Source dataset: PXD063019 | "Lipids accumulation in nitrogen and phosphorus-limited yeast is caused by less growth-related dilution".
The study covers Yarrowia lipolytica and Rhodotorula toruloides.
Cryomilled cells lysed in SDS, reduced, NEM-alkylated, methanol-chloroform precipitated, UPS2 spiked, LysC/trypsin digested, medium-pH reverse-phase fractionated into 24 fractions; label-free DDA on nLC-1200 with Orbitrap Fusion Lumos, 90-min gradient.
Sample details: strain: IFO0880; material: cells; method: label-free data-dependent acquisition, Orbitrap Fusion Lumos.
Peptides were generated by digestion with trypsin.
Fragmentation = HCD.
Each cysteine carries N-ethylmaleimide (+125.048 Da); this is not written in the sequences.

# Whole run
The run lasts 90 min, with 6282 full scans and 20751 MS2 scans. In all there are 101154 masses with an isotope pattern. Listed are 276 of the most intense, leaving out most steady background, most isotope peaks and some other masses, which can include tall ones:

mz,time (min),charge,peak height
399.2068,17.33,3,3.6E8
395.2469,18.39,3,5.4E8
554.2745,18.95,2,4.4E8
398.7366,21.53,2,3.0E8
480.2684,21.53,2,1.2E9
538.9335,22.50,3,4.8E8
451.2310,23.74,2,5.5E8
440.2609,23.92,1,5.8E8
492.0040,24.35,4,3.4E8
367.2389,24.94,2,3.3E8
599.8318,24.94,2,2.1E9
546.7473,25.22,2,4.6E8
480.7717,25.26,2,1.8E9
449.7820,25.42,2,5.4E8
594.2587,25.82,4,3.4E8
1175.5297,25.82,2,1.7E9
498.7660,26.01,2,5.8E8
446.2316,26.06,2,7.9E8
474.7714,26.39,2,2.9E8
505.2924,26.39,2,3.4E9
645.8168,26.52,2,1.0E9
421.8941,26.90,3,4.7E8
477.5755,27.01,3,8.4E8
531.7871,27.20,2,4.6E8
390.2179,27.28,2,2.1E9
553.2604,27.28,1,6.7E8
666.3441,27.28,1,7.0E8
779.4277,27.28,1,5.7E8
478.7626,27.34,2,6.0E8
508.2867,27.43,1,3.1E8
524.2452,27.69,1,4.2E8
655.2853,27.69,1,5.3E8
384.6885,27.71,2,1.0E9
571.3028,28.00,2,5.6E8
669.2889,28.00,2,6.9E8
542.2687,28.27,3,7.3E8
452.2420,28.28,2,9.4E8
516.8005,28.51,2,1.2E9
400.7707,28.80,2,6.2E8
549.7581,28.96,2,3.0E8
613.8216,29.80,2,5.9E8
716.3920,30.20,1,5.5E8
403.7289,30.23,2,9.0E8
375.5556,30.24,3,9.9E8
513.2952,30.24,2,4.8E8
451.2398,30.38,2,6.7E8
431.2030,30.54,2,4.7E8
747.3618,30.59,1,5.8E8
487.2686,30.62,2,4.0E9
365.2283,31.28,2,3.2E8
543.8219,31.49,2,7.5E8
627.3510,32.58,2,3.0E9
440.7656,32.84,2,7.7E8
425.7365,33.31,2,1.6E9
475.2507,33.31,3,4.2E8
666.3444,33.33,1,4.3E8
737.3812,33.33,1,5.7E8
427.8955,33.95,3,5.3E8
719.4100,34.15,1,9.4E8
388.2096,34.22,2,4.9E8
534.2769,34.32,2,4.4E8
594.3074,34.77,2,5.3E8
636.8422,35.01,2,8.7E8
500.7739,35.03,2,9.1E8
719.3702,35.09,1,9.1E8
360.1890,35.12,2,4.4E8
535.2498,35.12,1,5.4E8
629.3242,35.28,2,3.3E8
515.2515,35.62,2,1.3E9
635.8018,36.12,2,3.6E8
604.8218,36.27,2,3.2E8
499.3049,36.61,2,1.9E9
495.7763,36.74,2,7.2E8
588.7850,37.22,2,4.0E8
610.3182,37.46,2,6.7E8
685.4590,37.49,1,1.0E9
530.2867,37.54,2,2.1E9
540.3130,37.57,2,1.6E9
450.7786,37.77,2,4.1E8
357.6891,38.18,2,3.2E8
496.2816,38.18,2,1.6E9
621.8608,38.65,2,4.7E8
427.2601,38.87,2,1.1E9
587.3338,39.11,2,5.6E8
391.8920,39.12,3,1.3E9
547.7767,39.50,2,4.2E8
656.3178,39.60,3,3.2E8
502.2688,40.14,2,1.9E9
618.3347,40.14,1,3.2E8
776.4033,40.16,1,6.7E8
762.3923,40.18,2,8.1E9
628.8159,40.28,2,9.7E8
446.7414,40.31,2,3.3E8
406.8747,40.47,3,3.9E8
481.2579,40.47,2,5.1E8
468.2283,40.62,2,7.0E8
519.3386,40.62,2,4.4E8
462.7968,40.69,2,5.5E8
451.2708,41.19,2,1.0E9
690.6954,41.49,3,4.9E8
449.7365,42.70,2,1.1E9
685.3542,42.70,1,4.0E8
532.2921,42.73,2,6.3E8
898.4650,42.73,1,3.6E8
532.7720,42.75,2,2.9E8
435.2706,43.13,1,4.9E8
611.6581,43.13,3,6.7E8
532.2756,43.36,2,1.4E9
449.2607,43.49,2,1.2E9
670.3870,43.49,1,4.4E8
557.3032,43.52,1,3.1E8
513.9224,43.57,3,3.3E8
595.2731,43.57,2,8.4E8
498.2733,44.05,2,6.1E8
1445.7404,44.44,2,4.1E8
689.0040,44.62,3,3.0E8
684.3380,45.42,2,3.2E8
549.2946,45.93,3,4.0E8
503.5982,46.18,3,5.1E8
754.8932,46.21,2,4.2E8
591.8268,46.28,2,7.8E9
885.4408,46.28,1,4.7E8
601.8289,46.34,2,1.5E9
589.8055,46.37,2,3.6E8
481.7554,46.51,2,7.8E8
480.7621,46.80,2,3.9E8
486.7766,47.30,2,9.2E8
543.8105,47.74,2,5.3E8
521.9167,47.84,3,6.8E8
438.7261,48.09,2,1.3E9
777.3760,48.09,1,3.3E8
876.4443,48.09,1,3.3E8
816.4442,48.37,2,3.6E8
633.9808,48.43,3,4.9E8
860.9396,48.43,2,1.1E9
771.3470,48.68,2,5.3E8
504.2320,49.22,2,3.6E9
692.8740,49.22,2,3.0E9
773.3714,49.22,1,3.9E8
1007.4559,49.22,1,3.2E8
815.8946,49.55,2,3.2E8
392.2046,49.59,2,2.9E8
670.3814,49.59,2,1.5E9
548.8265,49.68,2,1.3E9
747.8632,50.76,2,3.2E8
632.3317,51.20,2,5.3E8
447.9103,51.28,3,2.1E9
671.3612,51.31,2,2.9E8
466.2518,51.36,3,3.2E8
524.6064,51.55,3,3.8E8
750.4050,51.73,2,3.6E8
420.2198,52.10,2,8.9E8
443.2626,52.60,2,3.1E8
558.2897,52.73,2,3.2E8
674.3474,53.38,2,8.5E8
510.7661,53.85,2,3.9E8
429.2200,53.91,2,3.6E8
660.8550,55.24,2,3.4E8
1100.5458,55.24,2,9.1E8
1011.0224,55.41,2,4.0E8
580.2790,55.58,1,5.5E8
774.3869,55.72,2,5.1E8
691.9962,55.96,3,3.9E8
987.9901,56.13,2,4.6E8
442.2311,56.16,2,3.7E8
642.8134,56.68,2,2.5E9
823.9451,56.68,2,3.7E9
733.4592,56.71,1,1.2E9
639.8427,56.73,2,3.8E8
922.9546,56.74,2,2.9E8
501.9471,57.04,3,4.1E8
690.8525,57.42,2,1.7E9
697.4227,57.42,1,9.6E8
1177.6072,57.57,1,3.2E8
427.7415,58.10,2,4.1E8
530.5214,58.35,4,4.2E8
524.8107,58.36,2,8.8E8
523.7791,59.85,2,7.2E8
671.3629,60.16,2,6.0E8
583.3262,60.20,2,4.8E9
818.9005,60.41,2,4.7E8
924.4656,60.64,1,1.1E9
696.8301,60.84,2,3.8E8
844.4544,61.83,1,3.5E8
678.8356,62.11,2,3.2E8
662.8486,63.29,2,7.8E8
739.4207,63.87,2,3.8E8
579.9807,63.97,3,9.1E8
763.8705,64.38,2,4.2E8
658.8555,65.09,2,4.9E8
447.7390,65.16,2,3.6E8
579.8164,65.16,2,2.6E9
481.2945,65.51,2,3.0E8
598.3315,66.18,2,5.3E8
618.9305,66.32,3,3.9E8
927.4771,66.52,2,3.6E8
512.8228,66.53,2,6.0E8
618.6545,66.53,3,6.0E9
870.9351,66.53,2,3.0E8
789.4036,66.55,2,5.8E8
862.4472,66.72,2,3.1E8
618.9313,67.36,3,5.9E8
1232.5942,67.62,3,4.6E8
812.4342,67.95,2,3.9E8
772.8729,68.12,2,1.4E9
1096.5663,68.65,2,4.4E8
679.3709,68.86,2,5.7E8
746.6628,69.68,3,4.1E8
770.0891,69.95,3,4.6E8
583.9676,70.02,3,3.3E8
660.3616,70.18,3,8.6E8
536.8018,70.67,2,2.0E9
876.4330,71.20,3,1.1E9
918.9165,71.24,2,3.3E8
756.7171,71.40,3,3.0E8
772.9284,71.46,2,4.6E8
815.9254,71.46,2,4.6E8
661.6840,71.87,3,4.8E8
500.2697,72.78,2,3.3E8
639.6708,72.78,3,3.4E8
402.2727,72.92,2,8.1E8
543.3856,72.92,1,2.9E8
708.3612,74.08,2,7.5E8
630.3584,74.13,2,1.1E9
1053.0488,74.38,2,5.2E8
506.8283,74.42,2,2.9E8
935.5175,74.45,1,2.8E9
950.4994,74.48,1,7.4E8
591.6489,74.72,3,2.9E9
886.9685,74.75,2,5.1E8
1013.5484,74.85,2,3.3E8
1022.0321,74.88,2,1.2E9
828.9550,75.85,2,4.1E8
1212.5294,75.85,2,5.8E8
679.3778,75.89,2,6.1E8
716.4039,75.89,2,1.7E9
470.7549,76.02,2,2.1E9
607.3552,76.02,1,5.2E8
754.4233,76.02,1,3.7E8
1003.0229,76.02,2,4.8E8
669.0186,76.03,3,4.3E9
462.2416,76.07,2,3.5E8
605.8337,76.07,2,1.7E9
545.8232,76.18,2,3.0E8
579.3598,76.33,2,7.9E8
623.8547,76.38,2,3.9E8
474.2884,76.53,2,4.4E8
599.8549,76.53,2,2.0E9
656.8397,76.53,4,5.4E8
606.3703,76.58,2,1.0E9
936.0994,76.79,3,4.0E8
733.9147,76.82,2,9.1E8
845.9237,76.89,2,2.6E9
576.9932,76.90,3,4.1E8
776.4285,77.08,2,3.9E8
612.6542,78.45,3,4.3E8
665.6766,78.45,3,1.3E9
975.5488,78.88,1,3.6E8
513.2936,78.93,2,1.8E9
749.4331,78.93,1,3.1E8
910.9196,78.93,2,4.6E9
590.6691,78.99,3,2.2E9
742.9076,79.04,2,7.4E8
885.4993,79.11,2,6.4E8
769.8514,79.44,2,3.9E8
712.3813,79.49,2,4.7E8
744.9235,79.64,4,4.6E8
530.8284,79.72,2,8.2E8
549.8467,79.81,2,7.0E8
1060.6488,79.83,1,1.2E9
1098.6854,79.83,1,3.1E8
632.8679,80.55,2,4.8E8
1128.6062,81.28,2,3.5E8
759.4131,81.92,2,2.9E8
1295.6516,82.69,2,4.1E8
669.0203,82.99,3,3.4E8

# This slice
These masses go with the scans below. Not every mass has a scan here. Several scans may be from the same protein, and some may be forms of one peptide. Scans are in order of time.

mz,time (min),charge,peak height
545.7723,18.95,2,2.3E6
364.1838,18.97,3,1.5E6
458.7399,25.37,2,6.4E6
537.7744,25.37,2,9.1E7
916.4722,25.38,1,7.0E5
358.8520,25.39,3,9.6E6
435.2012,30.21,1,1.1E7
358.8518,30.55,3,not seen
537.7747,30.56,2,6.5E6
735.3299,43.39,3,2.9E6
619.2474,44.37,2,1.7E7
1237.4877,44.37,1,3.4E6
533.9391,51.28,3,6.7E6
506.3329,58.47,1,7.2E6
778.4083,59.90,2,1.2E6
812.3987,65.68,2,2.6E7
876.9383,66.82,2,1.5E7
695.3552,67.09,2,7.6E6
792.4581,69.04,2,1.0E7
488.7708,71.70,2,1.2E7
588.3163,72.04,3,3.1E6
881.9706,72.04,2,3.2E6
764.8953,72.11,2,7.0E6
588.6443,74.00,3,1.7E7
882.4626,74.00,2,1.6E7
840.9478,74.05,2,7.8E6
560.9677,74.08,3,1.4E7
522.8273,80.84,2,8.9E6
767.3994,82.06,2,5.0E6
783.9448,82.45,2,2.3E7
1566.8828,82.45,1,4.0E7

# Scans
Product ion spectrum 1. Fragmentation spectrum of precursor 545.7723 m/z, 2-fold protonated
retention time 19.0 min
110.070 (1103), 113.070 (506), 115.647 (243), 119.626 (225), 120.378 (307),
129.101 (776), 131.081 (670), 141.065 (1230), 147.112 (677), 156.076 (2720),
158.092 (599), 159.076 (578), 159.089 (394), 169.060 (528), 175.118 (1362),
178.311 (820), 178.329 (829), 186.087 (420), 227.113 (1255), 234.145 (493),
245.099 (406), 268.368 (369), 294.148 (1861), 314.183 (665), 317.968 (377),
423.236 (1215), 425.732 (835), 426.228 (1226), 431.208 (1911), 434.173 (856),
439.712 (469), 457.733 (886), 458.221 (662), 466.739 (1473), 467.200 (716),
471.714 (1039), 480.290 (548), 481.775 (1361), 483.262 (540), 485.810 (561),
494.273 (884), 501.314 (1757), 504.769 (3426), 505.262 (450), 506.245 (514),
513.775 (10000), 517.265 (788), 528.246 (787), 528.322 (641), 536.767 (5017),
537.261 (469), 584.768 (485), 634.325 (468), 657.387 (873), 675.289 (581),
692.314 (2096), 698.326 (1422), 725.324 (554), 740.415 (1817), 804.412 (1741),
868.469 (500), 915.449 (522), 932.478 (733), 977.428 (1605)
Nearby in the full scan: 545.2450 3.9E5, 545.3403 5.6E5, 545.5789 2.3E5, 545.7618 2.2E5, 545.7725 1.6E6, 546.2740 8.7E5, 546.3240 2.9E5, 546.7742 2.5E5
Peaks accounted for:
110.070	immonium H
129.101	y1-H2O
131.081	a2
141.065	b2-H2O
147.112	y1
159.076	b2
294.148	y2
431.208	y3
434.173	b4
458.221	y7-NH3 2+
466.739	y7 2+
480.290	y4-CH4SO
513.775	prec-CH4SO 2+
517.265	y8 2+
536.767	prec-H2O 2+
537.261	prec-NH3 2+
657.387	y5
740.415	y6-CH4SO
804.412	y6
868.469	y7-CH4SO
915.449	y7-NH3
932.478	y7
Possible peptides: {"GTQM(ox)ILHM(ox)K": "high, 99%"}
Source protein: Hsp90 protein-domain containing protein (AAT19DRAFT_11492, A0A2S9ZWY4)

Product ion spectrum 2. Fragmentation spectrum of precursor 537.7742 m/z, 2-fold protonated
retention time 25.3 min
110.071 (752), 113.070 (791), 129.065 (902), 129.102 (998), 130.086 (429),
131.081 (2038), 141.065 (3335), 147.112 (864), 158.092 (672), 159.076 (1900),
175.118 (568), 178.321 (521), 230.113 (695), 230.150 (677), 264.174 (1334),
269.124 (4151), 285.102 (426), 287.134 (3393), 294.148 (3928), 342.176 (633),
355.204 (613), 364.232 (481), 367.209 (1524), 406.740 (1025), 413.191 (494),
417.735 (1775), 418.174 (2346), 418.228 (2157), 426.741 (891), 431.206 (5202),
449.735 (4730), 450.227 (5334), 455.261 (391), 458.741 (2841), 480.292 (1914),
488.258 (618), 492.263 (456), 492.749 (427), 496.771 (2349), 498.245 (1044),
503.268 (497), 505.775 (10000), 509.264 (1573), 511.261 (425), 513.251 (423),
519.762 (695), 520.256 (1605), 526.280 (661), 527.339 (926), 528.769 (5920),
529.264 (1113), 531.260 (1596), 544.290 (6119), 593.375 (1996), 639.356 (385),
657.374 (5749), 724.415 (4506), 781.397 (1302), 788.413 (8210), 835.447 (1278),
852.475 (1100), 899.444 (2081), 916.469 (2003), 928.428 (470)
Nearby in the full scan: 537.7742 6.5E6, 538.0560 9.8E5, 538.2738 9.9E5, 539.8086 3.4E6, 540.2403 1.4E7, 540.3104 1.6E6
Against scan 1, the neutral mass is about 16.00 Da lighter. The peaks in common include that scan's b2, y1, y2, y3 and y5. Shifted by that mass, divided by the ion's charge: scan 1's b4 to 418.174, y6 to 788.413, y7 to 916.469, y7 2+ to 458.741, y8 2+ to 509.264.
Peaks accounted for:
110.071	immonium H
129.102	y1-H2O
130.086	y1-NH3
131.081	a2
141.065	b2-H2O
147.112	y1
159.076	b2
230.113	int. TQ
230.150	y2-CH4SO
269.124	b3-H2O
285.102	int. HM(ox)
287.134	b3
294.148	y2
364.232	int. ILH
367.209	y3-CH4SO
418.174	b4
426.741	y7-CH4SO 2+
431.206	y3
450.227	y7-NH3 2+
458.741	y7 2+
480.292	y4-CH4SO
505.775	prec-CH4SO 2+
509.264	y8 2+
513.251	b5-H2O
526.280	y4-H2O
528.769	prec-H2O 2+
529.264	prec-NH3 2+
531.260	b5
544.290	y4
593.375	y5-CH4SO
657.374	y5
724.415	y6-CH4SO
781.397	b7
788.413	y6
852.475	y7-CH4SO
899.444	y7-NH3
916.469	y7
928.428	b8
Possible peptides: {"GTQMILHM(ox)K": "high, 99%"}
Source protein: Hsp90 protein-domain containing protein (AAT19DRAFT_11492, A0A2S9ZWY4)

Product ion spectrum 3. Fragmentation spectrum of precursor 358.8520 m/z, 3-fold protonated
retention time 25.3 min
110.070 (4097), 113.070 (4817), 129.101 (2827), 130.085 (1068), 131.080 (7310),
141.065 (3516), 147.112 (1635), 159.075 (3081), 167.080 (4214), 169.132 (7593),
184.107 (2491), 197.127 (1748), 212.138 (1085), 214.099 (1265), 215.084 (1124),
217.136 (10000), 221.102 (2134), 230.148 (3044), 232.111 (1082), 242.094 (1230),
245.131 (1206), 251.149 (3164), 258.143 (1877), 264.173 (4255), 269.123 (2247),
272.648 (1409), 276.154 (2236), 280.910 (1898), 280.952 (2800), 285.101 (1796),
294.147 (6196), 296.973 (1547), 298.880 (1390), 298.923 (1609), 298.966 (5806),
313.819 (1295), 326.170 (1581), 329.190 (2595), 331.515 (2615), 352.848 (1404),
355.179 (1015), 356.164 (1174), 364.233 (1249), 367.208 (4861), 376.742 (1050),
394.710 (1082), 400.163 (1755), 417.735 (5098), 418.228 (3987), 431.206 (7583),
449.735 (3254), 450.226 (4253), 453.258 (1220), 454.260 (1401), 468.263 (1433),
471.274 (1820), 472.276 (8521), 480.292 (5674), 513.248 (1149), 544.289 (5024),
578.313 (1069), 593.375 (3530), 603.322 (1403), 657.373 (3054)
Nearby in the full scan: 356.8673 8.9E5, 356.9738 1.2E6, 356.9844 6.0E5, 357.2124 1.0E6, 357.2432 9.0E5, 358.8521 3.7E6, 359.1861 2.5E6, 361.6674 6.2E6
Same neutral mass as scan 2, at another charge and at about the same time. Shared peaks include scan 2's b2, y1, y2, y3, y4 and y5.
Peaks accounted for:
110.070	immonium H
129.101	y1-H2O
130.085	y1-NH3
131.080	a2
141.065	b2-H2O
147.112	y1
159.075	b2
230.148	y2-CH4SO
269.123	b3-H2O
272.648	y4 2+
294.147	y2
329.190	y5 2+
352.848	prec-H2O 3+
364.233	int. ILH
367.208	y3-CH4SO
394.710	y6 2+
400.163	b4-H2O
431.206	y3
450.226	y7-NH3 2+
480.292	y4-CH4SO
513.248	b5-H2O
544.289	y4
593.375	y5-CH4SO
657.373	y5
Possible peptides: {"GTQMILHM(ox)K": "high, 99%"}
Source protein: Hsp90 protein-domain containing protein (AAT19DRAFT_11492, A0A2S9ZWY4)

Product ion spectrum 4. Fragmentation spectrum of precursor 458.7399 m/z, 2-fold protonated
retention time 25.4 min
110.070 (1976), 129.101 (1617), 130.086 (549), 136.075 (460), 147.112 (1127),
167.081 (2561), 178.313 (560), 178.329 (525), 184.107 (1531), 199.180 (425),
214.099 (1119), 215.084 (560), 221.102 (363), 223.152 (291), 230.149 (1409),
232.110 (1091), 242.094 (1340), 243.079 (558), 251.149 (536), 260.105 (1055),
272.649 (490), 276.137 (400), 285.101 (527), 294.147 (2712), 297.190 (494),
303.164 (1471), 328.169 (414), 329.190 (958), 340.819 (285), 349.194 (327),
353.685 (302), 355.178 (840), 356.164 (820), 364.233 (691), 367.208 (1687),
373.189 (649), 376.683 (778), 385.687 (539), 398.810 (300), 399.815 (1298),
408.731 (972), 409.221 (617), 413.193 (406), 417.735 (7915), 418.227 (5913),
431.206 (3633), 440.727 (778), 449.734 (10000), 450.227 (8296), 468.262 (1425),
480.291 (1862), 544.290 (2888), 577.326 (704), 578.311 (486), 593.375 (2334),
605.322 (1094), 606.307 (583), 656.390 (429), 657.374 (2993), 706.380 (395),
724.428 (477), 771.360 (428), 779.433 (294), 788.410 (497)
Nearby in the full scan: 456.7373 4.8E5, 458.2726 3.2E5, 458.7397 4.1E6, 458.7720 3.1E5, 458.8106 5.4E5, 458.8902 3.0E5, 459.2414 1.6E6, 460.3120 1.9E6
Against scan 2, the neutral mass is about 158.07 Da lighter. The two peak together, so the shorter may have broken off the longer in the ion source. Recurring here: scan 2's y1, y2, y3, y4, y5 and y6. Shifted by that mass: that scan's b4 to 260.105 (b2 here), b5 to 373.189 (b3 here).
Peaks accounted for:
110.070	immonium H
129.101	y1-H2O
130.086	y1-NH3
147.112	y1
223.152	int. LH-CO
230.149	y2-CH4SO
232.110	a2
242.094	b2-H2O
243.079	b2-NH3
251.149	int. LH
260.105	b2
272.649	y4 2+
276.137	y2-H2O
285.101	int. HM(ox)
294.147	y2
297.190	y5-CH4SO 2+
303.164	b5-H2O 2+
329.190	y5 2+
355.178	b3-H2O
356.164	b3-NH3
364.233	int. ILH
367.208	y3-CH4SO
373.189	b3
376.683	b6-H2O 2+
385.687	b6 2+
413.193	y3-H2O
431.206	y3
449.734	prec-H2O 2+
450.227	prec-NH3 2+
468.262	b4-H2O
480.291	y4-CH4SO
544.290	y4
593.375	y5-CH4SO
605.322	b5-H2O
606.307	b5-NH3
657.374	y5
788.410	y6
Possible peptides: {"QMILHM(ox)K": "high, 99%"}
Source protein: Hsp90 protein-domain containing protein (AAT19DRAFT_11492, A0A2S9ZWY4)

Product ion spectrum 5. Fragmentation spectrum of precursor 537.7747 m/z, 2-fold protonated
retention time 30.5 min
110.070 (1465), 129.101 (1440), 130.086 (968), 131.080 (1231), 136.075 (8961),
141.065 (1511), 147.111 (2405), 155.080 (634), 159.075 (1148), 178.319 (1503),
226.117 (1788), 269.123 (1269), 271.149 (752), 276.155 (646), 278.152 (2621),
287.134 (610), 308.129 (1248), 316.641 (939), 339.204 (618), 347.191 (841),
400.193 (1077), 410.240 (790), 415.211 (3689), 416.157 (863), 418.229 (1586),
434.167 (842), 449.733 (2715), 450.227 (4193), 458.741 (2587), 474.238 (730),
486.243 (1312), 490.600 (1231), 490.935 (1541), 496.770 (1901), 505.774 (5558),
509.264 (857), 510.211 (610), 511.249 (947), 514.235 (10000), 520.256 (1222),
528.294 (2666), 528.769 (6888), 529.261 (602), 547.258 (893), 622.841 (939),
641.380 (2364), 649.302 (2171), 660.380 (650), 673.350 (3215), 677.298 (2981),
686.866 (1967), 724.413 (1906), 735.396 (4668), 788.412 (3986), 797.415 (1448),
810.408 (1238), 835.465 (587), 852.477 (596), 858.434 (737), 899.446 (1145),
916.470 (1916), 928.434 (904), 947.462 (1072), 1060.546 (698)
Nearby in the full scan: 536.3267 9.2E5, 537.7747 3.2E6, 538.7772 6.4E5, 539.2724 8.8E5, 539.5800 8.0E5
Same precursor as scan 2, but 5 min later. A modification may sit on another residue here, which would move the fragments between the two sites. The peaks in common include scan 2's b2, b3, b8, y1, y6, y7, y7 2+ and y8 2+.
Peaks accounted for:
110.070	immonium H
129.101	y1-H2O
130.086	y1-NH3
131.080	a2
141.065	b2-H2O
147.111	y1
159.075	b2
269.123	b3-H2O
278.152	y2
287.134	b3
415.211	y3
416.157	b4-H2O
434.167	b4
450.227	y7-NH3 2+
458.741	y7 2+
505.774	prec-CH4SO 2+
509.264	y8 2+
528.294	y4
528.769	prec-H2O 2+
529.261	prec-NH3 2+
547.258	b5
641.380	y5
724.413	y6-CH4SO
788.412	y6
852.477	y7-CH4SO
899.446	y7-NH3
916.470	y7
928.434	b8
Possible peptides: {"GTQM(ox)ILHMK": "high, 99%"}
Source protein: Hsp90 protein-domain containing protein (AAT19DRAFT_11492, A0A2S9ZWY4)

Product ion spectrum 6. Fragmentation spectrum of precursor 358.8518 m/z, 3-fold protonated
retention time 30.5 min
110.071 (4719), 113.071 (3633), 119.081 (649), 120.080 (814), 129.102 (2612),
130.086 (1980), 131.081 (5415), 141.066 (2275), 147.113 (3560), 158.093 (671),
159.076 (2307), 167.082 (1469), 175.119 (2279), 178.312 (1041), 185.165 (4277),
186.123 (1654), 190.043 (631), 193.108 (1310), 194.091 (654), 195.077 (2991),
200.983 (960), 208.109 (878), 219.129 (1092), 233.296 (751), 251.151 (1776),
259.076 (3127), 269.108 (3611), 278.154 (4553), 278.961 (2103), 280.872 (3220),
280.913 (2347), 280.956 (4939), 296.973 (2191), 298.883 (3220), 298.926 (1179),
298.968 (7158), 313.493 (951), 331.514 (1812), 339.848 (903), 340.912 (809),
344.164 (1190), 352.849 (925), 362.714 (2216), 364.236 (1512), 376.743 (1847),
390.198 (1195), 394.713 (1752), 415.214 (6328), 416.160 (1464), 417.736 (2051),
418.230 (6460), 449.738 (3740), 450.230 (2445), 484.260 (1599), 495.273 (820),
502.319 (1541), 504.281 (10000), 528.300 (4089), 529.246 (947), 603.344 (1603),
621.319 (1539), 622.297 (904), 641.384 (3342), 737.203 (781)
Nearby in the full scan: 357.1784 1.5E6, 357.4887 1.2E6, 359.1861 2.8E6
The same precursor as scan 3, but 5 min later. A modification may sit on another residue here, which would move the fragments between the two sites. Shared peaks include that scan's b2, y1 and y6 2+.
Peaks accounted for:
110.071	immonium H
129.102	y1-H2O
130.086	y1-NH3
131.081	a2
141.066	b2-H2O
147.113	y1
159.076	b2
208.109	y3 2+
278.154	y2
339.848	y8 3+
352.849	prec-H2O 3+
362.714	y6-CH4SO 2+
364.236	int. ILH
390.198	b7-H2O 2+
394.713	y6 2+
415.214	y3
416.160	b4-H2O
450.230	y7-NH3 2+
495.273	int. ILHM
528.300	y4
529.246	b5-H2O
641.384	y5
Possible peptides: {"GTQM(ox)ILHMK": "high, 99%"}
Source protein: Hsp90 protein-domain containing protein (AAT19DRAFT_11492, A0A2S9ZWY4)

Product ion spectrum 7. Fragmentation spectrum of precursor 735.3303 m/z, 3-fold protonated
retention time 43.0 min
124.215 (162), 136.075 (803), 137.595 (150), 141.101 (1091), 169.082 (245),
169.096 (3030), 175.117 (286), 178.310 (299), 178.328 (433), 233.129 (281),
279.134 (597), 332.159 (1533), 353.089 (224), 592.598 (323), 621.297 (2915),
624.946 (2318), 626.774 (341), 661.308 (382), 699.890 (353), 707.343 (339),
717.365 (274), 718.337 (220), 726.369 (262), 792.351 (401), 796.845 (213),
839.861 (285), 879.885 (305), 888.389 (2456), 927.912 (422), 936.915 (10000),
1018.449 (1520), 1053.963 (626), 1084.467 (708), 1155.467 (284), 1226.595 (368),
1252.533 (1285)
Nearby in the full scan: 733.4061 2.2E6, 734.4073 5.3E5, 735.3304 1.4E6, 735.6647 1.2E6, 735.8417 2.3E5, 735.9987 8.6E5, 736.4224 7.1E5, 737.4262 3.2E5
Peaks accounted for:
136.075	immonium Y
141.101	a2
169.096	b2
175.117	y1
332.159	b3
621.297	y5
624.946	y17 3+
792.351	b15 2+
839.861	y15 2+
888.389	y16 2+
927.912	y17-H2O 2+
936.915	y17 2+
1018.449	y18 2+
1053.963	y19 2+
1084.467	y9
Possible peptides: {"PAYPPSGQGHQGYQDPFSDR": "fairly high, 90%"}
Source protein: Chitin synthase (FGENESH: predicted gene_6.420, A0A0K3CGD5)

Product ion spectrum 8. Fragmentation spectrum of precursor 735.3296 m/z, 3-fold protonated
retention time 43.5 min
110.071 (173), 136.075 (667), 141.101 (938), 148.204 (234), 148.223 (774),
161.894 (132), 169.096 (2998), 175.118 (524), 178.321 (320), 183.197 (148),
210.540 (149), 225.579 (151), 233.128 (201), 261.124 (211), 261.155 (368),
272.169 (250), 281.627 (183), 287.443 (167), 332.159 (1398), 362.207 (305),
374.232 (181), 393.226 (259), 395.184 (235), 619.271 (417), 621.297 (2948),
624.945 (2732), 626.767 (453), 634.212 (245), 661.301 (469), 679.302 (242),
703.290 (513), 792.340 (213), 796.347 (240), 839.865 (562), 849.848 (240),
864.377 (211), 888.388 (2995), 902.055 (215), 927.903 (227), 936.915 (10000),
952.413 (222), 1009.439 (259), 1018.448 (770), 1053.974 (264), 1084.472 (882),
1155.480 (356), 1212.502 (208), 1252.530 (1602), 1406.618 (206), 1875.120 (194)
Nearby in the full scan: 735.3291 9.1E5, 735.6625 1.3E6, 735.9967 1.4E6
Same precursor as scan 7. The peaks in common include scan 7's y5, y9, y15 2+, y16 2+, y17 2+, y17 3+, y18 2+ and y19 2+.
Peaks accounted for:
110.071	immonium H
136.075	immonium Y
141.101	a2
169.096	b2
175.118	y1
233.128	int. YP-CO
261.124	int. YP
332.159	b3
621.297	y5
624.945	y17 3+
679.302	y18 3+
792.340	b15 2+
796.347	y14 2+
839.865	y15 2+
864.377	y7
888.388	y16 2+
927.903	y17-H2O 2+
936.915	y17 2+
1009.439	y8-H2O
1018.448	y18 2+
1053.974	y19 2+
1084.472	y9
1406.618	y12
Possible peptides: {"PAYPPSGQGHQGYQDPFSDR": "high, 99%"}
Source protein: Chitin synthase (FGENESH: predicted gene_6.420, A0A0K3CGD5)

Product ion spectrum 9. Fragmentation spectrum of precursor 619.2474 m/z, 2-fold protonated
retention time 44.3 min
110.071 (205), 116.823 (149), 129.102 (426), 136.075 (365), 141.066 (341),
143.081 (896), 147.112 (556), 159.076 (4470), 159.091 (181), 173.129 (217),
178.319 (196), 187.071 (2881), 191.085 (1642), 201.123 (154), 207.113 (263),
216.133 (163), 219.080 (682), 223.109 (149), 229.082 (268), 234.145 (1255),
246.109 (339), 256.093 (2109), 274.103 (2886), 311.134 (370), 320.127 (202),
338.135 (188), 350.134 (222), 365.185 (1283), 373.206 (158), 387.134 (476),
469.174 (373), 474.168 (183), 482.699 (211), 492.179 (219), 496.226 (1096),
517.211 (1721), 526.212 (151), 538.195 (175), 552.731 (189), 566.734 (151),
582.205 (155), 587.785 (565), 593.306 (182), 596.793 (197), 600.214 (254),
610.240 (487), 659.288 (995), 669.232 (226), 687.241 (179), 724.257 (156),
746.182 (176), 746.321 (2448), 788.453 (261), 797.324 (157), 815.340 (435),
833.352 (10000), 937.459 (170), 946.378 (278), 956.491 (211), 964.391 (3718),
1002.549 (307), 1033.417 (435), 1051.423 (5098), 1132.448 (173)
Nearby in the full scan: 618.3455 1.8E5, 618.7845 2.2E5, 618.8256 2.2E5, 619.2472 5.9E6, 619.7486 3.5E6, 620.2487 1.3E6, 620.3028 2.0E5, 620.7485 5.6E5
Peaks accounted for:
129.102	y1-H2O
136.075	immonium Y
147.112	y1
159.076	a2
187.071	b2
191.085	int. SM-CO
216.133	y2-H2O
219.080	int. SM
234.145	y2
246.109	a3
256.093	b3-H2O
274.103	b3
338.135	int. SSY
365.185	y3
387.134	b4-H2O
469.174	int. MSSY
474.168	b5-H2O
482.699	y8 2+
492.179	b5
496.226	y4
517.211	y9-H2O 2+
526.212	y9 2+
552.731	y10-H2O 2+
610.240	prec-H2O 2+
659.288	y5
724.257	b7-H2O
746.321	y6
815.340	y7-H2O
833.352	y7
946.378	y8-H2O
964.391	y8
1033.417	y9-H2O
1051.423	y9
Possible peptides: {"DASMSSYMMSK": "high, 99%"}
Source protein: Hsp90 protein-domain containing protein (AAT19DRAFT_11492, A0A2S9ZWY4)

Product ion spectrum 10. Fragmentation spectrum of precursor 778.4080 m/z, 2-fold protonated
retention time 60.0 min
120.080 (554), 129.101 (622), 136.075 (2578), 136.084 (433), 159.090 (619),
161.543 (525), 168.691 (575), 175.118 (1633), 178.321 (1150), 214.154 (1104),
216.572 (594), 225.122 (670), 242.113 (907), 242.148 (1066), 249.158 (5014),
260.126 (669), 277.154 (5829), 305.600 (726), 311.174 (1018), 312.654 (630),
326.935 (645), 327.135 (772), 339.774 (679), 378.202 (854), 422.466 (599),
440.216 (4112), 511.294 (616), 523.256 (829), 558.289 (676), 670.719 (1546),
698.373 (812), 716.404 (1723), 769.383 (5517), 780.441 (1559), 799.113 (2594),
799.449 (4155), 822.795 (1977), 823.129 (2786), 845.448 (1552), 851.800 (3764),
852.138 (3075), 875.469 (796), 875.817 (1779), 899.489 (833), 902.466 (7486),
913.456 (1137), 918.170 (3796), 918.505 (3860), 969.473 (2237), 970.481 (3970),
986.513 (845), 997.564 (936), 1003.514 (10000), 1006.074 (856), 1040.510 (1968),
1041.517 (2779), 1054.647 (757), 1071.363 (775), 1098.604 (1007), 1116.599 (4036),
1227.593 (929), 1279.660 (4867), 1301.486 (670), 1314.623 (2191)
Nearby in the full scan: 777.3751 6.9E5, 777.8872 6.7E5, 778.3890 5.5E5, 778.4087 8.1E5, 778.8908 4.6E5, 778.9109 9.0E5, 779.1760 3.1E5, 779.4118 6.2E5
Peaks accounted for:
136.075	immonium Y
175.118	y1
249.158	a2
277.154	b2
327.135	int. YY
378.202	int. YLT
440.216	b3
716.404	y6
845.448	y7
902.466	y8
1003.514	y9
1116.599	y10
1279.660	y11
Possible peptides: {"IYYLTGESLNQVR": "high, 99%"}
Source protein: Hsp90 protein-domain containing protein (AAT19DRAFT_11492, A0A2S9ZWY4)

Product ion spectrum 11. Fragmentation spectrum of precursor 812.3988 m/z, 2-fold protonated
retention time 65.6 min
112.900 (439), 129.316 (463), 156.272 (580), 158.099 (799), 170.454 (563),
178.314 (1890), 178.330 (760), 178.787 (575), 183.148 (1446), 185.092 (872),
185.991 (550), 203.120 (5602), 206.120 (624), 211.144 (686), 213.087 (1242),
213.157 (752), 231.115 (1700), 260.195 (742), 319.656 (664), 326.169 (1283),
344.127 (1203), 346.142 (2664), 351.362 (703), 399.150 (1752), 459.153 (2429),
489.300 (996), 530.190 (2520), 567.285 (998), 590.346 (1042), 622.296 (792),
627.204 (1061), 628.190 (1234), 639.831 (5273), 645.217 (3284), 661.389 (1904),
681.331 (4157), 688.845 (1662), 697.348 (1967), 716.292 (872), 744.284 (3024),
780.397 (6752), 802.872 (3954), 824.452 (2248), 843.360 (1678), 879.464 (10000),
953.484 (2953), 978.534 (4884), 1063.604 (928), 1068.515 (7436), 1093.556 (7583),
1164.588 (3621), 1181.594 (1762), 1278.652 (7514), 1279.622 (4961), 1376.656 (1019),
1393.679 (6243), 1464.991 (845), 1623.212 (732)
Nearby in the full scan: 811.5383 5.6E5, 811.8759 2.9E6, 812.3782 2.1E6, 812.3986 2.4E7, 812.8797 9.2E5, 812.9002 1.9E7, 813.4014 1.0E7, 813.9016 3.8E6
Peaks accounted for:
183.148	int. PI-CO
185.092	int. DP-CO
203.120	a2
211.144	int. PI
213.087	int. DP
231.115	b2
260.195	y2
326.169	int. DPI
346.142	b3
489.300	y4
590.346	y5
639.831	y11 2+
661.389	y6
697.348	y12 2+
824.452	y7
953.484	y8
1068.515	y9
1164.588	y10-NH3
1181.594	y10
1278.652	y11
1376.656	y12-NH3
1393.679	y12
Possible peptides: {"MVDPIDEYATTQLK": "high, 99%"}
Source protein: Hsp90 protein-domain containing protein (AAT19DRAFT_11492, A0A2S9ZWY4)

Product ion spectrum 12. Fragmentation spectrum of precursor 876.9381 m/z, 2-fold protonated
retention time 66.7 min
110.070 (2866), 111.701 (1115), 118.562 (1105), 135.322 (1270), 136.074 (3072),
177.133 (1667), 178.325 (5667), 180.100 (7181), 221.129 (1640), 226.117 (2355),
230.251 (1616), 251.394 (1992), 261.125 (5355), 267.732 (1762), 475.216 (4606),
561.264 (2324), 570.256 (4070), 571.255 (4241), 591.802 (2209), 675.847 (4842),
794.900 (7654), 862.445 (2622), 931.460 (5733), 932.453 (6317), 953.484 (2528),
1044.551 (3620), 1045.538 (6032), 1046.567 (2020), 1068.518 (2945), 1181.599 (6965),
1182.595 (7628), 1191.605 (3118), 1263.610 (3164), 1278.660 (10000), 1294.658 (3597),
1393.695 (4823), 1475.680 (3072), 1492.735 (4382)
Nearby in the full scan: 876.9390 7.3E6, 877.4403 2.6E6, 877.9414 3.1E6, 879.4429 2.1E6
Relative to scan 11, this peptide measures about 129.08 Da heavier. Shared peaks include scan 11's y8, y9, y10, y11 and y12. Moved by the same mass: that scan's b3 to 475.216 (b4 here).
Peaks accounted for:
136.074	immonium Y
261.125	b2
475.216	b4
953.484	y8
1068.518	y9
1181.599	y10
1182.595	y10 13C
1278.660	y11
1393.695	y12
1475.680	b13-H2O
1492.735	y13
Possible peptides: {"LM(ox)VDPIDEYATTQLK": "fairly high, 90%"}
Source protein: Hsp90 protein-domain containing protein (AAT19DRAFT_11492, A0A2S9ZWY4)

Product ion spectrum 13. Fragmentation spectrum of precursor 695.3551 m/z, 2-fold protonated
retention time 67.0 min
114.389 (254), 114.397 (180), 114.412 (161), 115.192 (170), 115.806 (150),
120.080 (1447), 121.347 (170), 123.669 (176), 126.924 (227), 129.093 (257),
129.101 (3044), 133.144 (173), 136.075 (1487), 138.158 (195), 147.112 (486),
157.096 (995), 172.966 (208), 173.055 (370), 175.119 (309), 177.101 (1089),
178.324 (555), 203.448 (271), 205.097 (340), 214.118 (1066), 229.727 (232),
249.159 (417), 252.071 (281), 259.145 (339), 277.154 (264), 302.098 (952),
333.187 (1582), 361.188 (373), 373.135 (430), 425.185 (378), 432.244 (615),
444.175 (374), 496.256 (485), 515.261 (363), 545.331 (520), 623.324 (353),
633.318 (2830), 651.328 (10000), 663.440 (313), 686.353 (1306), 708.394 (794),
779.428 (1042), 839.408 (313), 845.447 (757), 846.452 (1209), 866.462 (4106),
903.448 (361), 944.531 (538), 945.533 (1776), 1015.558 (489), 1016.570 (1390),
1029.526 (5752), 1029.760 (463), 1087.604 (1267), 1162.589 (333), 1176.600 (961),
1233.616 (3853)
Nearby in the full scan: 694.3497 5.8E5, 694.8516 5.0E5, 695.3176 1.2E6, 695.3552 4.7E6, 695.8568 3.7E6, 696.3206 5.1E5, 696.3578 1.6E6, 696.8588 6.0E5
Peaks accounted for:
120.080	immonium F
129.101	a2
136.075	immonium Y
147.112	y1
157.096	b2
177.101	int. GF-CO
205.097	int. GF
214.118	b3
249.159	int. YL-CO
277.154	int. YL
361.188	b4
432.244	y4
515.261	y9 2+
545.331	y5
686.353	prec-H2O 2+
708.394	y6
779.428	y7
866.462	y8
1029.526	y9
1176.600	y10
1233.616	y11
Possible peptides: {"GVGFYSAYLVADK": "high, 99%"}
Source protein: Hsp90 protein-domain containing protein (AAT19DRAFT_11492, A0A2S9ZWY4)

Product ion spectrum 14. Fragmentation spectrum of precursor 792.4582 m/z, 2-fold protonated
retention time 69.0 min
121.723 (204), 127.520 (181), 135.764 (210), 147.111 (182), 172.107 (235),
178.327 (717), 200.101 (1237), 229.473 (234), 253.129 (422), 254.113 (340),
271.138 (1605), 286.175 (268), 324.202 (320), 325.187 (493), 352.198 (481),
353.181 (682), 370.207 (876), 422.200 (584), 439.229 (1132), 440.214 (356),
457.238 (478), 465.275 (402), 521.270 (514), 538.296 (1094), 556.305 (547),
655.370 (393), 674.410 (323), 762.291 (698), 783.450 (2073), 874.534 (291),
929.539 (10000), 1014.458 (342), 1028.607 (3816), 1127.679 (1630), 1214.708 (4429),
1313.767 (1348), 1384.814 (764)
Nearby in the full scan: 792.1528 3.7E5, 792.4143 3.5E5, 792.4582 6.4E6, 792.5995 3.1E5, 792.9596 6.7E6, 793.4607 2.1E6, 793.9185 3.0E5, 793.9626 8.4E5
Peaks accounted for:
172.107	a2
200.101	b2
253.129	b3-H2O
254.113	b3-NH3
271.138	b3
286.175	int. VSV
352.198	b4-H2O
353.181	b4-NH3
370.207	b4
439.229	b5-H2O
440.214	b5-NH3
457.238	b5
465.275	y9 2+
538.296	b6-H2O
556.305	b6
655.370	b7
674.410	y6
783.450	prec-H2O 2+
929.539	y9
1028.607	y10
1127.679	y11
1214.708	y12
1313.767	y13
1384.814	y14
Possible peptides: {"QAAVSVVPSASSLVIR": "fairly high, 90%"}
Source protein: FGENESH: predicted gene_11.196 protein (FGENESH: predicted gene_11.196, A0A0K3CJJ3)

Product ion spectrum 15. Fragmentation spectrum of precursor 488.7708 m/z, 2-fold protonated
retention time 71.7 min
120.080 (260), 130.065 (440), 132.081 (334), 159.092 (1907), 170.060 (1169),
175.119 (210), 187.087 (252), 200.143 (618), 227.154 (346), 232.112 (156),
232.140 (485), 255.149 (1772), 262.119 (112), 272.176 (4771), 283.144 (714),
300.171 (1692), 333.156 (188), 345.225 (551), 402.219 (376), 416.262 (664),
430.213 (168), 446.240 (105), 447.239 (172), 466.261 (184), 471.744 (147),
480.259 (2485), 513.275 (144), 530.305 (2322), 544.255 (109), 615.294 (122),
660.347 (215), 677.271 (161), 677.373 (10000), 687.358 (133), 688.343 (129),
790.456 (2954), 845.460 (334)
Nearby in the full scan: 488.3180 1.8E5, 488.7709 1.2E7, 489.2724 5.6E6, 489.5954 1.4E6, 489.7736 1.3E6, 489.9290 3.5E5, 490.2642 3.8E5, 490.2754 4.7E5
Peaks accounted for:
120.080	immonium F
159.092	immonium W
175.119	y1
232.140	y2
262.119	int. FN
272.176	a2
300.171	b2
333.156	int. FNA
345.225	y3
416.262	y4
446.240	int. LFNA
447.239	b3
480.259	prec-NH3 2+
513.275	y5-NH3
530.305	y5
544.255	b4-NH3
615.294	b5-NH3
660.347	y6-NH3
677.373	y6
790.456	y7
Possible peptides: {"WLFNAIGR": "high, 99%"}
Source protein: Chitin synthase (FGENESH: predicted gene_6.420, A0A0K3CGD5)

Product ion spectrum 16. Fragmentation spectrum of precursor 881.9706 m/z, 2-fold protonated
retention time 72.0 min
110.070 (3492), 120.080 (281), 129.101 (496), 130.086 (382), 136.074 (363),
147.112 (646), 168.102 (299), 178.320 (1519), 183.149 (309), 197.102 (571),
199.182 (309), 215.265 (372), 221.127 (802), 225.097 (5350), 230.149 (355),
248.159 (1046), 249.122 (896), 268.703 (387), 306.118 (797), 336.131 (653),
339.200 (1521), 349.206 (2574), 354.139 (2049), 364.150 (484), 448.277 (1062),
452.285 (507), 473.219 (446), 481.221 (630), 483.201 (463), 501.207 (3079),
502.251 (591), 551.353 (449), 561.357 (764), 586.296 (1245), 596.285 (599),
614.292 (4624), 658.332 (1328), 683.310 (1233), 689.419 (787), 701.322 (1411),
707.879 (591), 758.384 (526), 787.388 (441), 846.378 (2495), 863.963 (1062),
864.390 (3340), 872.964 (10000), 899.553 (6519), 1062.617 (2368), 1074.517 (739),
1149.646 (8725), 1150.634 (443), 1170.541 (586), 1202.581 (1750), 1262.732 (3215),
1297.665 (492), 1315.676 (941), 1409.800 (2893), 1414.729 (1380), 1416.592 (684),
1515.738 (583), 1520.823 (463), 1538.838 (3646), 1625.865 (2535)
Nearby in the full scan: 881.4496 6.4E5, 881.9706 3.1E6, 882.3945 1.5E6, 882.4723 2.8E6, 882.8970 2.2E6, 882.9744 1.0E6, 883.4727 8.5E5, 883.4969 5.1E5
Peaks accounted for:
110.070	immonium H
120.080	immonium F
129.101	y1-H2O
130.086	y1-NH3
136.074	immonium Y
147.112	y1
197.102	a2
225.097	b2
230.149	y2-H2O
248.159	y2
336.131	b3-H2O
339.200	int. PIQ
349.206	y3
354.139	b3
364.150	int. SEF
448.277	y4
452.285	int. PIQL
481.221	b8 2+
483.201	b4-H2O
501.207	b4
551.353	int. PIQLV
561.357	y5
586.296	a5
596.285	b5-H2O
614.292	b5
658.332	b11 2+
683.310	b6-H2O
689.419	y6
701.322	b6
758.384	b13 2+
846.378	b7-H2O
864.390	b7
872.964	prec-H2O 2+
899.553	y8
1062.617	y9
1074.517	b9
1149.646	y10
1202.581	b10
1262.732	y11
1297.665	b11-H2O
1315.676	b11
1409.800	y12
1414.729	b12
1520.823	y13-H2O
1538.838	y13
1625.865	y14
Possible peptides: {"HSEFISYPIQLVTTK": "high, 99%"}
Source protein: Hsp90 protein-domain containing protein (AAT19DRAFT_11492, A0A2S9ZWY4)

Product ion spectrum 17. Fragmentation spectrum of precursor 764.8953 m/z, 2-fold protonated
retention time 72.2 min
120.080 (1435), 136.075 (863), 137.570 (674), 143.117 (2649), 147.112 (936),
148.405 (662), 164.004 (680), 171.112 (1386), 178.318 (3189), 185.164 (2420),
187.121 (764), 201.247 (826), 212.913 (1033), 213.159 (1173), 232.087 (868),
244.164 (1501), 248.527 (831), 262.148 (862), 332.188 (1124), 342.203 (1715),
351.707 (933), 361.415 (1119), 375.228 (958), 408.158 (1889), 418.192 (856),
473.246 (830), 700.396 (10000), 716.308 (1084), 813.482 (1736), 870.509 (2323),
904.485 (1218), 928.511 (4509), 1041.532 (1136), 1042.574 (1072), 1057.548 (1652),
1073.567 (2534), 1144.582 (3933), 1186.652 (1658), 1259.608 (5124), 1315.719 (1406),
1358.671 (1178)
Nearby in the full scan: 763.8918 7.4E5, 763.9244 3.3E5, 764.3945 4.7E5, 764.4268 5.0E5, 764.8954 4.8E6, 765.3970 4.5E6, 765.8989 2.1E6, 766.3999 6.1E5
Peaks accounted for:
143.117	a2
171.112	b2
185.164	int. IV-CO
213.159	int. IV
262.148	y2
342.203	int. LN(deam)I
375.228	y3
700.396	y6
716.308	b7
813.482	y7
928.511	y8
1057.548	y9
1144.582	y10
1259.608	y11
1358.671	y12
Possible peptides: {"GIVDSEDLPLN(deam)ISR": "fairly high, 95%"}
Source protein: Hsp90 protein-domain containing protein (AAT19DRAFT_11492, A0A2S9ZWY4)

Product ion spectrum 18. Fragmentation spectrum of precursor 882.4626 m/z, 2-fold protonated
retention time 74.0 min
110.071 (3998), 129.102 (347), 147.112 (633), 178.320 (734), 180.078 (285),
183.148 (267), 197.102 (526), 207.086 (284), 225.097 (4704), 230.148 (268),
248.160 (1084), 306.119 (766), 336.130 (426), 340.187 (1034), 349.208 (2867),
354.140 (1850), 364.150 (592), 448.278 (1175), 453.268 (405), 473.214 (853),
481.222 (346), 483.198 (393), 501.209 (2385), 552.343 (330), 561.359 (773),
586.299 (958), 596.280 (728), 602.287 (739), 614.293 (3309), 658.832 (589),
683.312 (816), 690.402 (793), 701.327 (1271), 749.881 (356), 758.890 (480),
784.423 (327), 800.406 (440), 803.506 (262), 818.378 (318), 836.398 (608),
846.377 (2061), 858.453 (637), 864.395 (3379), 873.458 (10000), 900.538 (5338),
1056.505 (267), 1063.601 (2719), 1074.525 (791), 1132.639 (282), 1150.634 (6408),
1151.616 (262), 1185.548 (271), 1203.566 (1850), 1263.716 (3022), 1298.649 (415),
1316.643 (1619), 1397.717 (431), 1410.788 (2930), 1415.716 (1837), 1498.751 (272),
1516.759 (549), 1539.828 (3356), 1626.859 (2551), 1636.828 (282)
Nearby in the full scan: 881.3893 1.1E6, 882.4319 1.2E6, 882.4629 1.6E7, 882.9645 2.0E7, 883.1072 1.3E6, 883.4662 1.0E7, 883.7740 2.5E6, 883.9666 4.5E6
Compared with scan 16, the neutral mass is about 0.98 Da heavier. Recurring here: that scan's b7, b8 2+, b9, y1, y2, y3, y4 and y5. Shifted by that mass, divided by the ion's charge: scan 16's b10 to 1203.566, b11 to 1316.643, b11 2+ to 658.832, b12 to 1415.716, b13 2+ to 758.890.
Peaks accounted for:
110.071	immonium H
129.102	y1-H2O
147.112	y1
197.102	a2
207.086	b2-H2O
225.097	b2
230.148	y2-H2O
248.160	y2
336.130	b3-H2O
340.187	int. PIQ(deam)
349.208	y3
354.140	b3
364.150	int. SEF
448.278	y4
453.268	int. PIQ(deam)L
473.214	a4
481.222	b8 2+
483.198	b4-H2O
501.209	b4
561.359	y5
586.299	a5
596.280	b5-H2O
602.287	b10 2+
614.293	b5
658.832	b11 2+
683.312	b6-H2O
690.402	y6
701.327	b6
749.881	b13-H2O 2+
758.890	b13 2+
800.406	b14-H2O 2+
836.398	a7
846.377	b7-H2O
864.395	b7
873.458	prec-H2O 2+
900.538	y8
1056.505	b9-H2O
1063.601	y9
1074.525	b9
1150.634	y10
1185.548	b10-H2O
1203.566	b10
1263.716	y11
1298.649	b11-H2O
1316.643	b11
1397.717	b12-H2O
1410.788	y12
1415.716	b12
1498.751	b13-H2O
1516.759	b13
1539.828	y13
1626.859	y14
Possible peptides: {"HSEFISYPIQ(deam)LVTTK": "high, 99%"}
Source protein: Hsp90 protein-domain containing protein (AAT19DRAFT_11492, A0A2S9ZWY4)

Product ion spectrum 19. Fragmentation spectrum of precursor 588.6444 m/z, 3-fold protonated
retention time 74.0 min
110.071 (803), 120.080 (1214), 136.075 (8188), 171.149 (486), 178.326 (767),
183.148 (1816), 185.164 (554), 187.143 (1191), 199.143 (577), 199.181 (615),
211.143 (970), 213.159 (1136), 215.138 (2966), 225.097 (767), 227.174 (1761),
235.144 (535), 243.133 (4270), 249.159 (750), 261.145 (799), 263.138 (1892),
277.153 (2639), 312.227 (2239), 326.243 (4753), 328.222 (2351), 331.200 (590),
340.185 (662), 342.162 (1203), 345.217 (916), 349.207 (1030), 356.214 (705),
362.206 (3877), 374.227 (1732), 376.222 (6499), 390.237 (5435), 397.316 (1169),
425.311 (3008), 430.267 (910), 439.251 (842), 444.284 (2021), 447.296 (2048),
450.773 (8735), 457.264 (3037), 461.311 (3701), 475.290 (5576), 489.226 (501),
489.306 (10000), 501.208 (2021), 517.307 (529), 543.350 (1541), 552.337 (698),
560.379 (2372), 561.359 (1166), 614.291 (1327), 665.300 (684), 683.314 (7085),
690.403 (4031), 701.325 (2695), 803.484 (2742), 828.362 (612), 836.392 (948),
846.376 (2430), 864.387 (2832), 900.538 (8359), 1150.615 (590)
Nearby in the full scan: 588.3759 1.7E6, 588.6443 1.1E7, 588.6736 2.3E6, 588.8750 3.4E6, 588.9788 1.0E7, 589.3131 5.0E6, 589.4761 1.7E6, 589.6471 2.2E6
Same neutral mass as scan 18, at another charge and at about the same time. Shared peaks include scan 18's b4, b5, b6, b7, y3, y5, y6 and y8.
Peaks accounted for:
110.071	immonium H
120.080	immonium F
136.075	immonium Y
225.097	b2
331.200	y3-H2O
340.185	int. PIQ(deam)
342.162	b6-H2O 2+
349.207	y3
356.214	int. IQ(deam)L
430.267	y4-H2O
450.773	y8 2+
501.208	b4
543.350	y5-H2O
552.337	int. PIQ(deam)LV
561.359	y5
614.291	b5
683.314	b6-H2O
690.403	y6
701.325	b6
803.484	y7
836.392	a7
846.376	b7-H2O
864.387	b7
900.538	y8
Possible peptides: {"HSEFISYPIQ(deam)LVTTK": "high, 99%"}
Source protein: Hsp90 protein-domain containing protein (AAT19DRAFT_11492, A0A2S9ZWY4)

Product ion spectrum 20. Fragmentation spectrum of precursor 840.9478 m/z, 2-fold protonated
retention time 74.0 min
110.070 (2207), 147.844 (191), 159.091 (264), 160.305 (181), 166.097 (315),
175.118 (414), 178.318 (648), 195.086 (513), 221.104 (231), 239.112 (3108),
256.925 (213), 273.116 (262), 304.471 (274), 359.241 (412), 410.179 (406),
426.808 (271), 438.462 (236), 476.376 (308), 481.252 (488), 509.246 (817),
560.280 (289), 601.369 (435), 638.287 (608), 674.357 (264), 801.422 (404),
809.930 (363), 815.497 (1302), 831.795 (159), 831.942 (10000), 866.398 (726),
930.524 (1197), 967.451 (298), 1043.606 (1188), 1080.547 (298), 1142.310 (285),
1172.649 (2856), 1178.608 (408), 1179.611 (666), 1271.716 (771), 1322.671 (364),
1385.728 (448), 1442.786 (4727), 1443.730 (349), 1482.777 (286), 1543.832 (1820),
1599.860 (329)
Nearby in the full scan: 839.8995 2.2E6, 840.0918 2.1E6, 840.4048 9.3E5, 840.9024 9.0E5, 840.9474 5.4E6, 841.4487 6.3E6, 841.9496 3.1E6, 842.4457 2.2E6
Peaks accounted for:
110.070	immonium H
175.118	y1
221.104	b2-H2O
239.112	b2
359.241	y3
410.179	b4
481.252	a5
509.246	b5
601.369	y5
638.287	b6
815.497	y7
831.942	prec-H2O 2+
866.398	b8
930.524	y8
967.451	b9
1043.606	y9
1080.547	b10
1172.649	y10
1271.716	y11
1322.671	b12
1442.786	y13
1543.832	y14
Possible peptides: {"HTGNVELDTIIEIAR": "high, 99%"}
Source protein: FGENESH: predicted gene_11.196 protein (FGENESH: predicted gene_11.196, A0A0K3CJJ3)

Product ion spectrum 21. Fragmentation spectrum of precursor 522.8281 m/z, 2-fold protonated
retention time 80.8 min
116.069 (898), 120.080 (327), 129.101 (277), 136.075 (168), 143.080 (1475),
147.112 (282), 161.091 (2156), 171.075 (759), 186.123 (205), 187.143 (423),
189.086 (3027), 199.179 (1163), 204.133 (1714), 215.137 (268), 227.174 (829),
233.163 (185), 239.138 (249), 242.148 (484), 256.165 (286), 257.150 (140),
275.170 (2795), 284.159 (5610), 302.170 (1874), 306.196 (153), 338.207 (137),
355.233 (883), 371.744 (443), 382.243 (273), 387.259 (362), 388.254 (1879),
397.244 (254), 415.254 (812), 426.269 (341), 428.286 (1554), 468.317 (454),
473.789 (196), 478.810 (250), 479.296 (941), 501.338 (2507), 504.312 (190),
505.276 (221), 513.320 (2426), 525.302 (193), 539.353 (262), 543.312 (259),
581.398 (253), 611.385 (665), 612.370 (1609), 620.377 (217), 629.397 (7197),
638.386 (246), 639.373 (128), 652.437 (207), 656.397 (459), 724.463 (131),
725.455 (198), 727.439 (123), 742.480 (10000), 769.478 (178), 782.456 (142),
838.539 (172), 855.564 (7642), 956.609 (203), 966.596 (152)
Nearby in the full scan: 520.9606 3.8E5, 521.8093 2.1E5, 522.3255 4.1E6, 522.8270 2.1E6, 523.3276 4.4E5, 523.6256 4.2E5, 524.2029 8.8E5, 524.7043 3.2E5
Peaks accounted for:
129.101	y1-H2O
147.112	y1
161.091	a2
171.075	b2-H2O
186.123	y2-H2O
187.143	int. TL-CO
189.086	b2
199.179	int. LL-CO
204.133	y2
215.137	int. TL
227.174	int. LL
242.148	int. LQ
275.170	y3
284.159	b3-H2O
302.170	b3
355.233	int. LLQ
371.744	y7 2+
387.259	a4
388.254	y4
397.244	b4-H2O
415.254	b4
426.269	int. QILA
428.286	y8 2+
468.317	int. LLQI
478.810	y9 2+
501.338	y5
513.320	prec-H2O 2+
525.302	b5-H2O
543.312	b5
612.370	y6-NH3
629.397	y6
638.386	b6-H2O
639.373	b6-NH3
656.397	b6
725.455	y7-NH3
742.480	y7
769.478	b7
838.539	y8-NH3
855.564	y8
956.609	y9
Possible peptides: {"STLLQILAGK isolated at M+1": "high, 99%"}
Source protein: RHTO0S06e07822g1_1 (RHTO0S_06e07822g, A0A061B4H1)

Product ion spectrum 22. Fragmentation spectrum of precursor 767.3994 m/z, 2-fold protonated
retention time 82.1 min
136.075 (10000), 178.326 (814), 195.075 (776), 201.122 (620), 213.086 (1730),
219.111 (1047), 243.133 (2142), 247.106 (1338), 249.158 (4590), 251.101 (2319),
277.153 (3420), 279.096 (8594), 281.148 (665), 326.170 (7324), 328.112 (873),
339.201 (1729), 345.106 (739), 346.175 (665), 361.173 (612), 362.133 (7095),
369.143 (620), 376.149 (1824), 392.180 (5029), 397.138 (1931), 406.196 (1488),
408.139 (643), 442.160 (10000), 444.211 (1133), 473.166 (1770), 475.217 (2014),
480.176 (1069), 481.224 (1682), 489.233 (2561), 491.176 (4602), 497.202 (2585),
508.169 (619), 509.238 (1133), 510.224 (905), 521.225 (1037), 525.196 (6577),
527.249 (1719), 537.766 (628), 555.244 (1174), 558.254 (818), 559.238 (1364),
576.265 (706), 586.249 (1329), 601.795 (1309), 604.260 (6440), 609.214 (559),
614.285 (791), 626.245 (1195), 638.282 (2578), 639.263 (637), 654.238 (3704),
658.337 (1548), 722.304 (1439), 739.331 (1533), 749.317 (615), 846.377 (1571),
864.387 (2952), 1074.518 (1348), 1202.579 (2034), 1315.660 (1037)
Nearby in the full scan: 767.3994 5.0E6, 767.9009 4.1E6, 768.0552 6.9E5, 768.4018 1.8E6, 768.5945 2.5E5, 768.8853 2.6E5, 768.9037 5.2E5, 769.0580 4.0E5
Against scan 16, this peptide measures about 229.14 Da lighter. Shared peaks include scan 16's b5, b7, b8 2+, b9, b10, b11 and b11 2+.
Peaks accounted for:
136.075	immonium Y
201.122	y2-H2O
481.224	b8 2+
537.766	b9 2+
601.795	b10 2+
614.285	b5
658.337	b11 2+
846.377	b7-H2O
864.387	b7
1074.518	b9
1202.579	b10
1315.660	b11
Possible peptides: {"HSEFISYPIQLVT": "medium, 70%"}
Source protein: Hsp90 protein-domain containing protein (AAT19DRAFT_11492, A0A2S9ZWY4), if the peptide is right

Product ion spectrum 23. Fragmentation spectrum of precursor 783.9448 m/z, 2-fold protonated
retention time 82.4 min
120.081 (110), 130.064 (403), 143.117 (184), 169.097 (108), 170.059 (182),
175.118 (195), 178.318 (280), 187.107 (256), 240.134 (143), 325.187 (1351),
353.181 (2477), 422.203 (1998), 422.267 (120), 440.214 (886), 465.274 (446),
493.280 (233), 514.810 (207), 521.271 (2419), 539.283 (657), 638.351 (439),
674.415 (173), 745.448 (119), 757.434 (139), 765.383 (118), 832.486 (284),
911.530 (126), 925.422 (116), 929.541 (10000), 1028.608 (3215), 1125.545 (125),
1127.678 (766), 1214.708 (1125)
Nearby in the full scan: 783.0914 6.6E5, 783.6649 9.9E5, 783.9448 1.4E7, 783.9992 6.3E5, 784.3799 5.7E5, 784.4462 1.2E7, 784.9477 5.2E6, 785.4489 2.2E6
Against scan 14, this peptide measures about 17.03 Da lighter. Shared peaks include that scan's y6, y9, y9 2+, y10, y11 and y12. Moved by the same mass: that scan's b4 to 353.181, b5 to 440.214, b6 to 539.283, b7 to 638.351.
Peaks accounted for:
169.097	int. VS-H2O
175.118	y1
187.107	int. VS
325.187	a4
353.181	b4
422.203	b5-H2O
440.214	b5
465.274	y9 2+
514.810	y10 2+
521.271	b6-H2O
539.283	b6
638.351	b7
674.415	y6
745.448	y7
832.486	y8
911.530	y9-H2O
929.541	y9
1028.608	y10
1127.678	y11
1214.708	y12
Possible peptides: {"(pyro)-QAAVSVVPSASSLVIR": "high, 99%"}
Source protein: FGENESH: predicted gene_11.196 protein (FGENESH: predicted gene_11.196, A0A0K3CJJ3)

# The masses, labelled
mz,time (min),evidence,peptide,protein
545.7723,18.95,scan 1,GTQM(ox)ILHM(ox)K,Hsp90 protein-domain containing protein (A0A2S9ZWY4)
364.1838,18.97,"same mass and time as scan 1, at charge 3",GTQM(ox)ILHM(ox)K,Hsp90 protein-domain containing protein (A0A2S9ZWY4)
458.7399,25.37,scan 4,QMILHM(ox)K,Hsp90 protein-domain containing protein (A0A2S9ZWY4)
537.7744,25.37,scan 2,GTQMILHM(ox)K,Hsp90 protein-domain containing protein (A0A2S9ZWY4)
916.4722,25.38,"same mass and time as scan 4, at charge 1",QMILHM(ox)K,Hsp90 protein-domain containing protein (A0A2S9ZWY4)
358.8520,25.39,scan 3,GTQMILHM(ox)K,Hsp90 protein-domain containing protein (A0A2S9ZWY4)
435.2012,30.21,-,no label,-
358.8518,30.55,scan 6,GTQM(ox)ILHMK,Hsp90 protein-domain containing protein (A0A2S9ZWY4)
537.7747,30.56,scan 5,GTQM(ox)ILHMK,Hsp90 protein-domain containing protein (A0A2S9ZWY4)
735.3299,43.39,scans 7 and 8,PAYPPSGQGHQGYQDPFSDR,Chitin synthase (A0A0K3CGD5)
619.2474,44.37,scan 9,DASMSSYMMSK,Hsp90 protein-domain containing protein (A0A2S9ZWY4)
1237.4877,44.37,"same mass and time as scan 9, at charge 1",DASMSSYMMSK,Hsp90 protein-domain containing protein (A0A2S9ZWY4)
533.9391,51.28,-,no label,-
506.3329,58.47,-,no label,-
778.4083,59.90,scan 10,IYYLTGESLNQVR,Hsp90 protein-domain containing protein (A0A2S9ZWY4)
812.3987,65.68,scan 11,MVDPIDEYATTQLK,Hsp90 protein-domain containing protein (A0A2S9ZWY4)
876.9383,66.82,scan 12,LM(ox)VDPIDEYATTQLK,Hsp90 protein-domain containing protein (A0A2S9ZWY4)
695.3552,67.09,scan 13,GVGFYSAYLVADK,Hsp90 protein-domain containing protein (A0A2S9ZWY4)
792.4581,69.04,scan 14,QAAVSVVPSASSLVIR,FGENESH: predicted gene_11.196 protein (A0A0K3CJJ3)
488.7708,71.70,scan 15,WLFNAIGR,Chitin synthase (A0A0K3CGD5)
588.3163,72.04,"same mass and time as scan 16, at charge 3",HSEFISYPIQLVTTK,Hsp90 protein-domain containing protein (A0A2S9ZWY4)
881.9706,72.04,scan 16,HSEFISYPIQLVTTK,Hsp90 protein-domain containing protein (A0A2S9ZWY4)
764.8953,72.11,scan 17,GIVDSEDLPLN(deam)ISR,Hsp90 protein-domain containing protein (A0A2S9ZWY4)
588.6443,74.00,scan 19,HSEFISYPIQ(deam)LVTTK,Hsp90 protein-domain containing protein (A0A2S9ZWY4)
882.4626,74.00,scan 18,HSEFISYPIQ(deam)LVTTK,Hsp90 protein-domain containing protein (A0A2S9ZWY4)
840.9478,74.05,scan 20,HTGNVELDTIIEIAR,FGENESH: predicted gene_11.196 protein (A0A0K3CJJ3)
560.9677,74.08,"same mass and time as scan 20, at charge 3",HTGNVELDTIIEIAR,FGENESH: predicted gene_11.196 protein (A0A0K3CJJ3)
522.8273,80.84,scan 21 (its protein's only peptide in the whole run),STLLQILAGK isolated at M+1,RHTO0S06e07822g1_1 (A0A061B4H1) (rests on one peptide)
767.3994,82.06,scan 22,HSEFISYPIQLVT (uncertain),"Hsp90 protein-domain containing protein (A0A2S9ZWY4), if the peptide is right"
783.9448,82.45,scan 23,(pyro)-QAAVSVVPSASSLVIR,FGENESH: predicted gene_11.196 protein (A0A0K3CJJ3)
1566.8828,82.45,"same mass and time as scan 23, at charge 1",(pyro)-QAAVSVVPSASSLVIR,FGENESH: predicted gene_11.196 protein (A0A0K3CJJ3)

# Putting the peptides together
- Scans 1, 2, 3, 4, 5, 6, 9, 10, 11, 12, 13, 16, 17, 18 and 19: 9 peptides of Hsp90 protein-domain containing protein (AAT19DRAFT_11492, A0A2S9ZWY4). These scans cover residues 220-232, 269-277, 296-310, 454-467, 558-570, 587-601 and 688-698 of its 797 residues. Scan 22 may belong here too.
- Scans 7, 8 and 15: 2 peptides of Chitin synthase (FGENESH: predicted gene_6.420, A0A0K3CGD5). These scans cover residues 2-21 and 395-402 of its 979 residues.
- Scans 14, 20 and 23: 2 peptides of FGENESH: predicted gene_11.196 protein (FGENESH: predicted gene_11.196, A0A0K3CJJ3). These scans cover residues 86-101 and 118-132 of its 185 residues.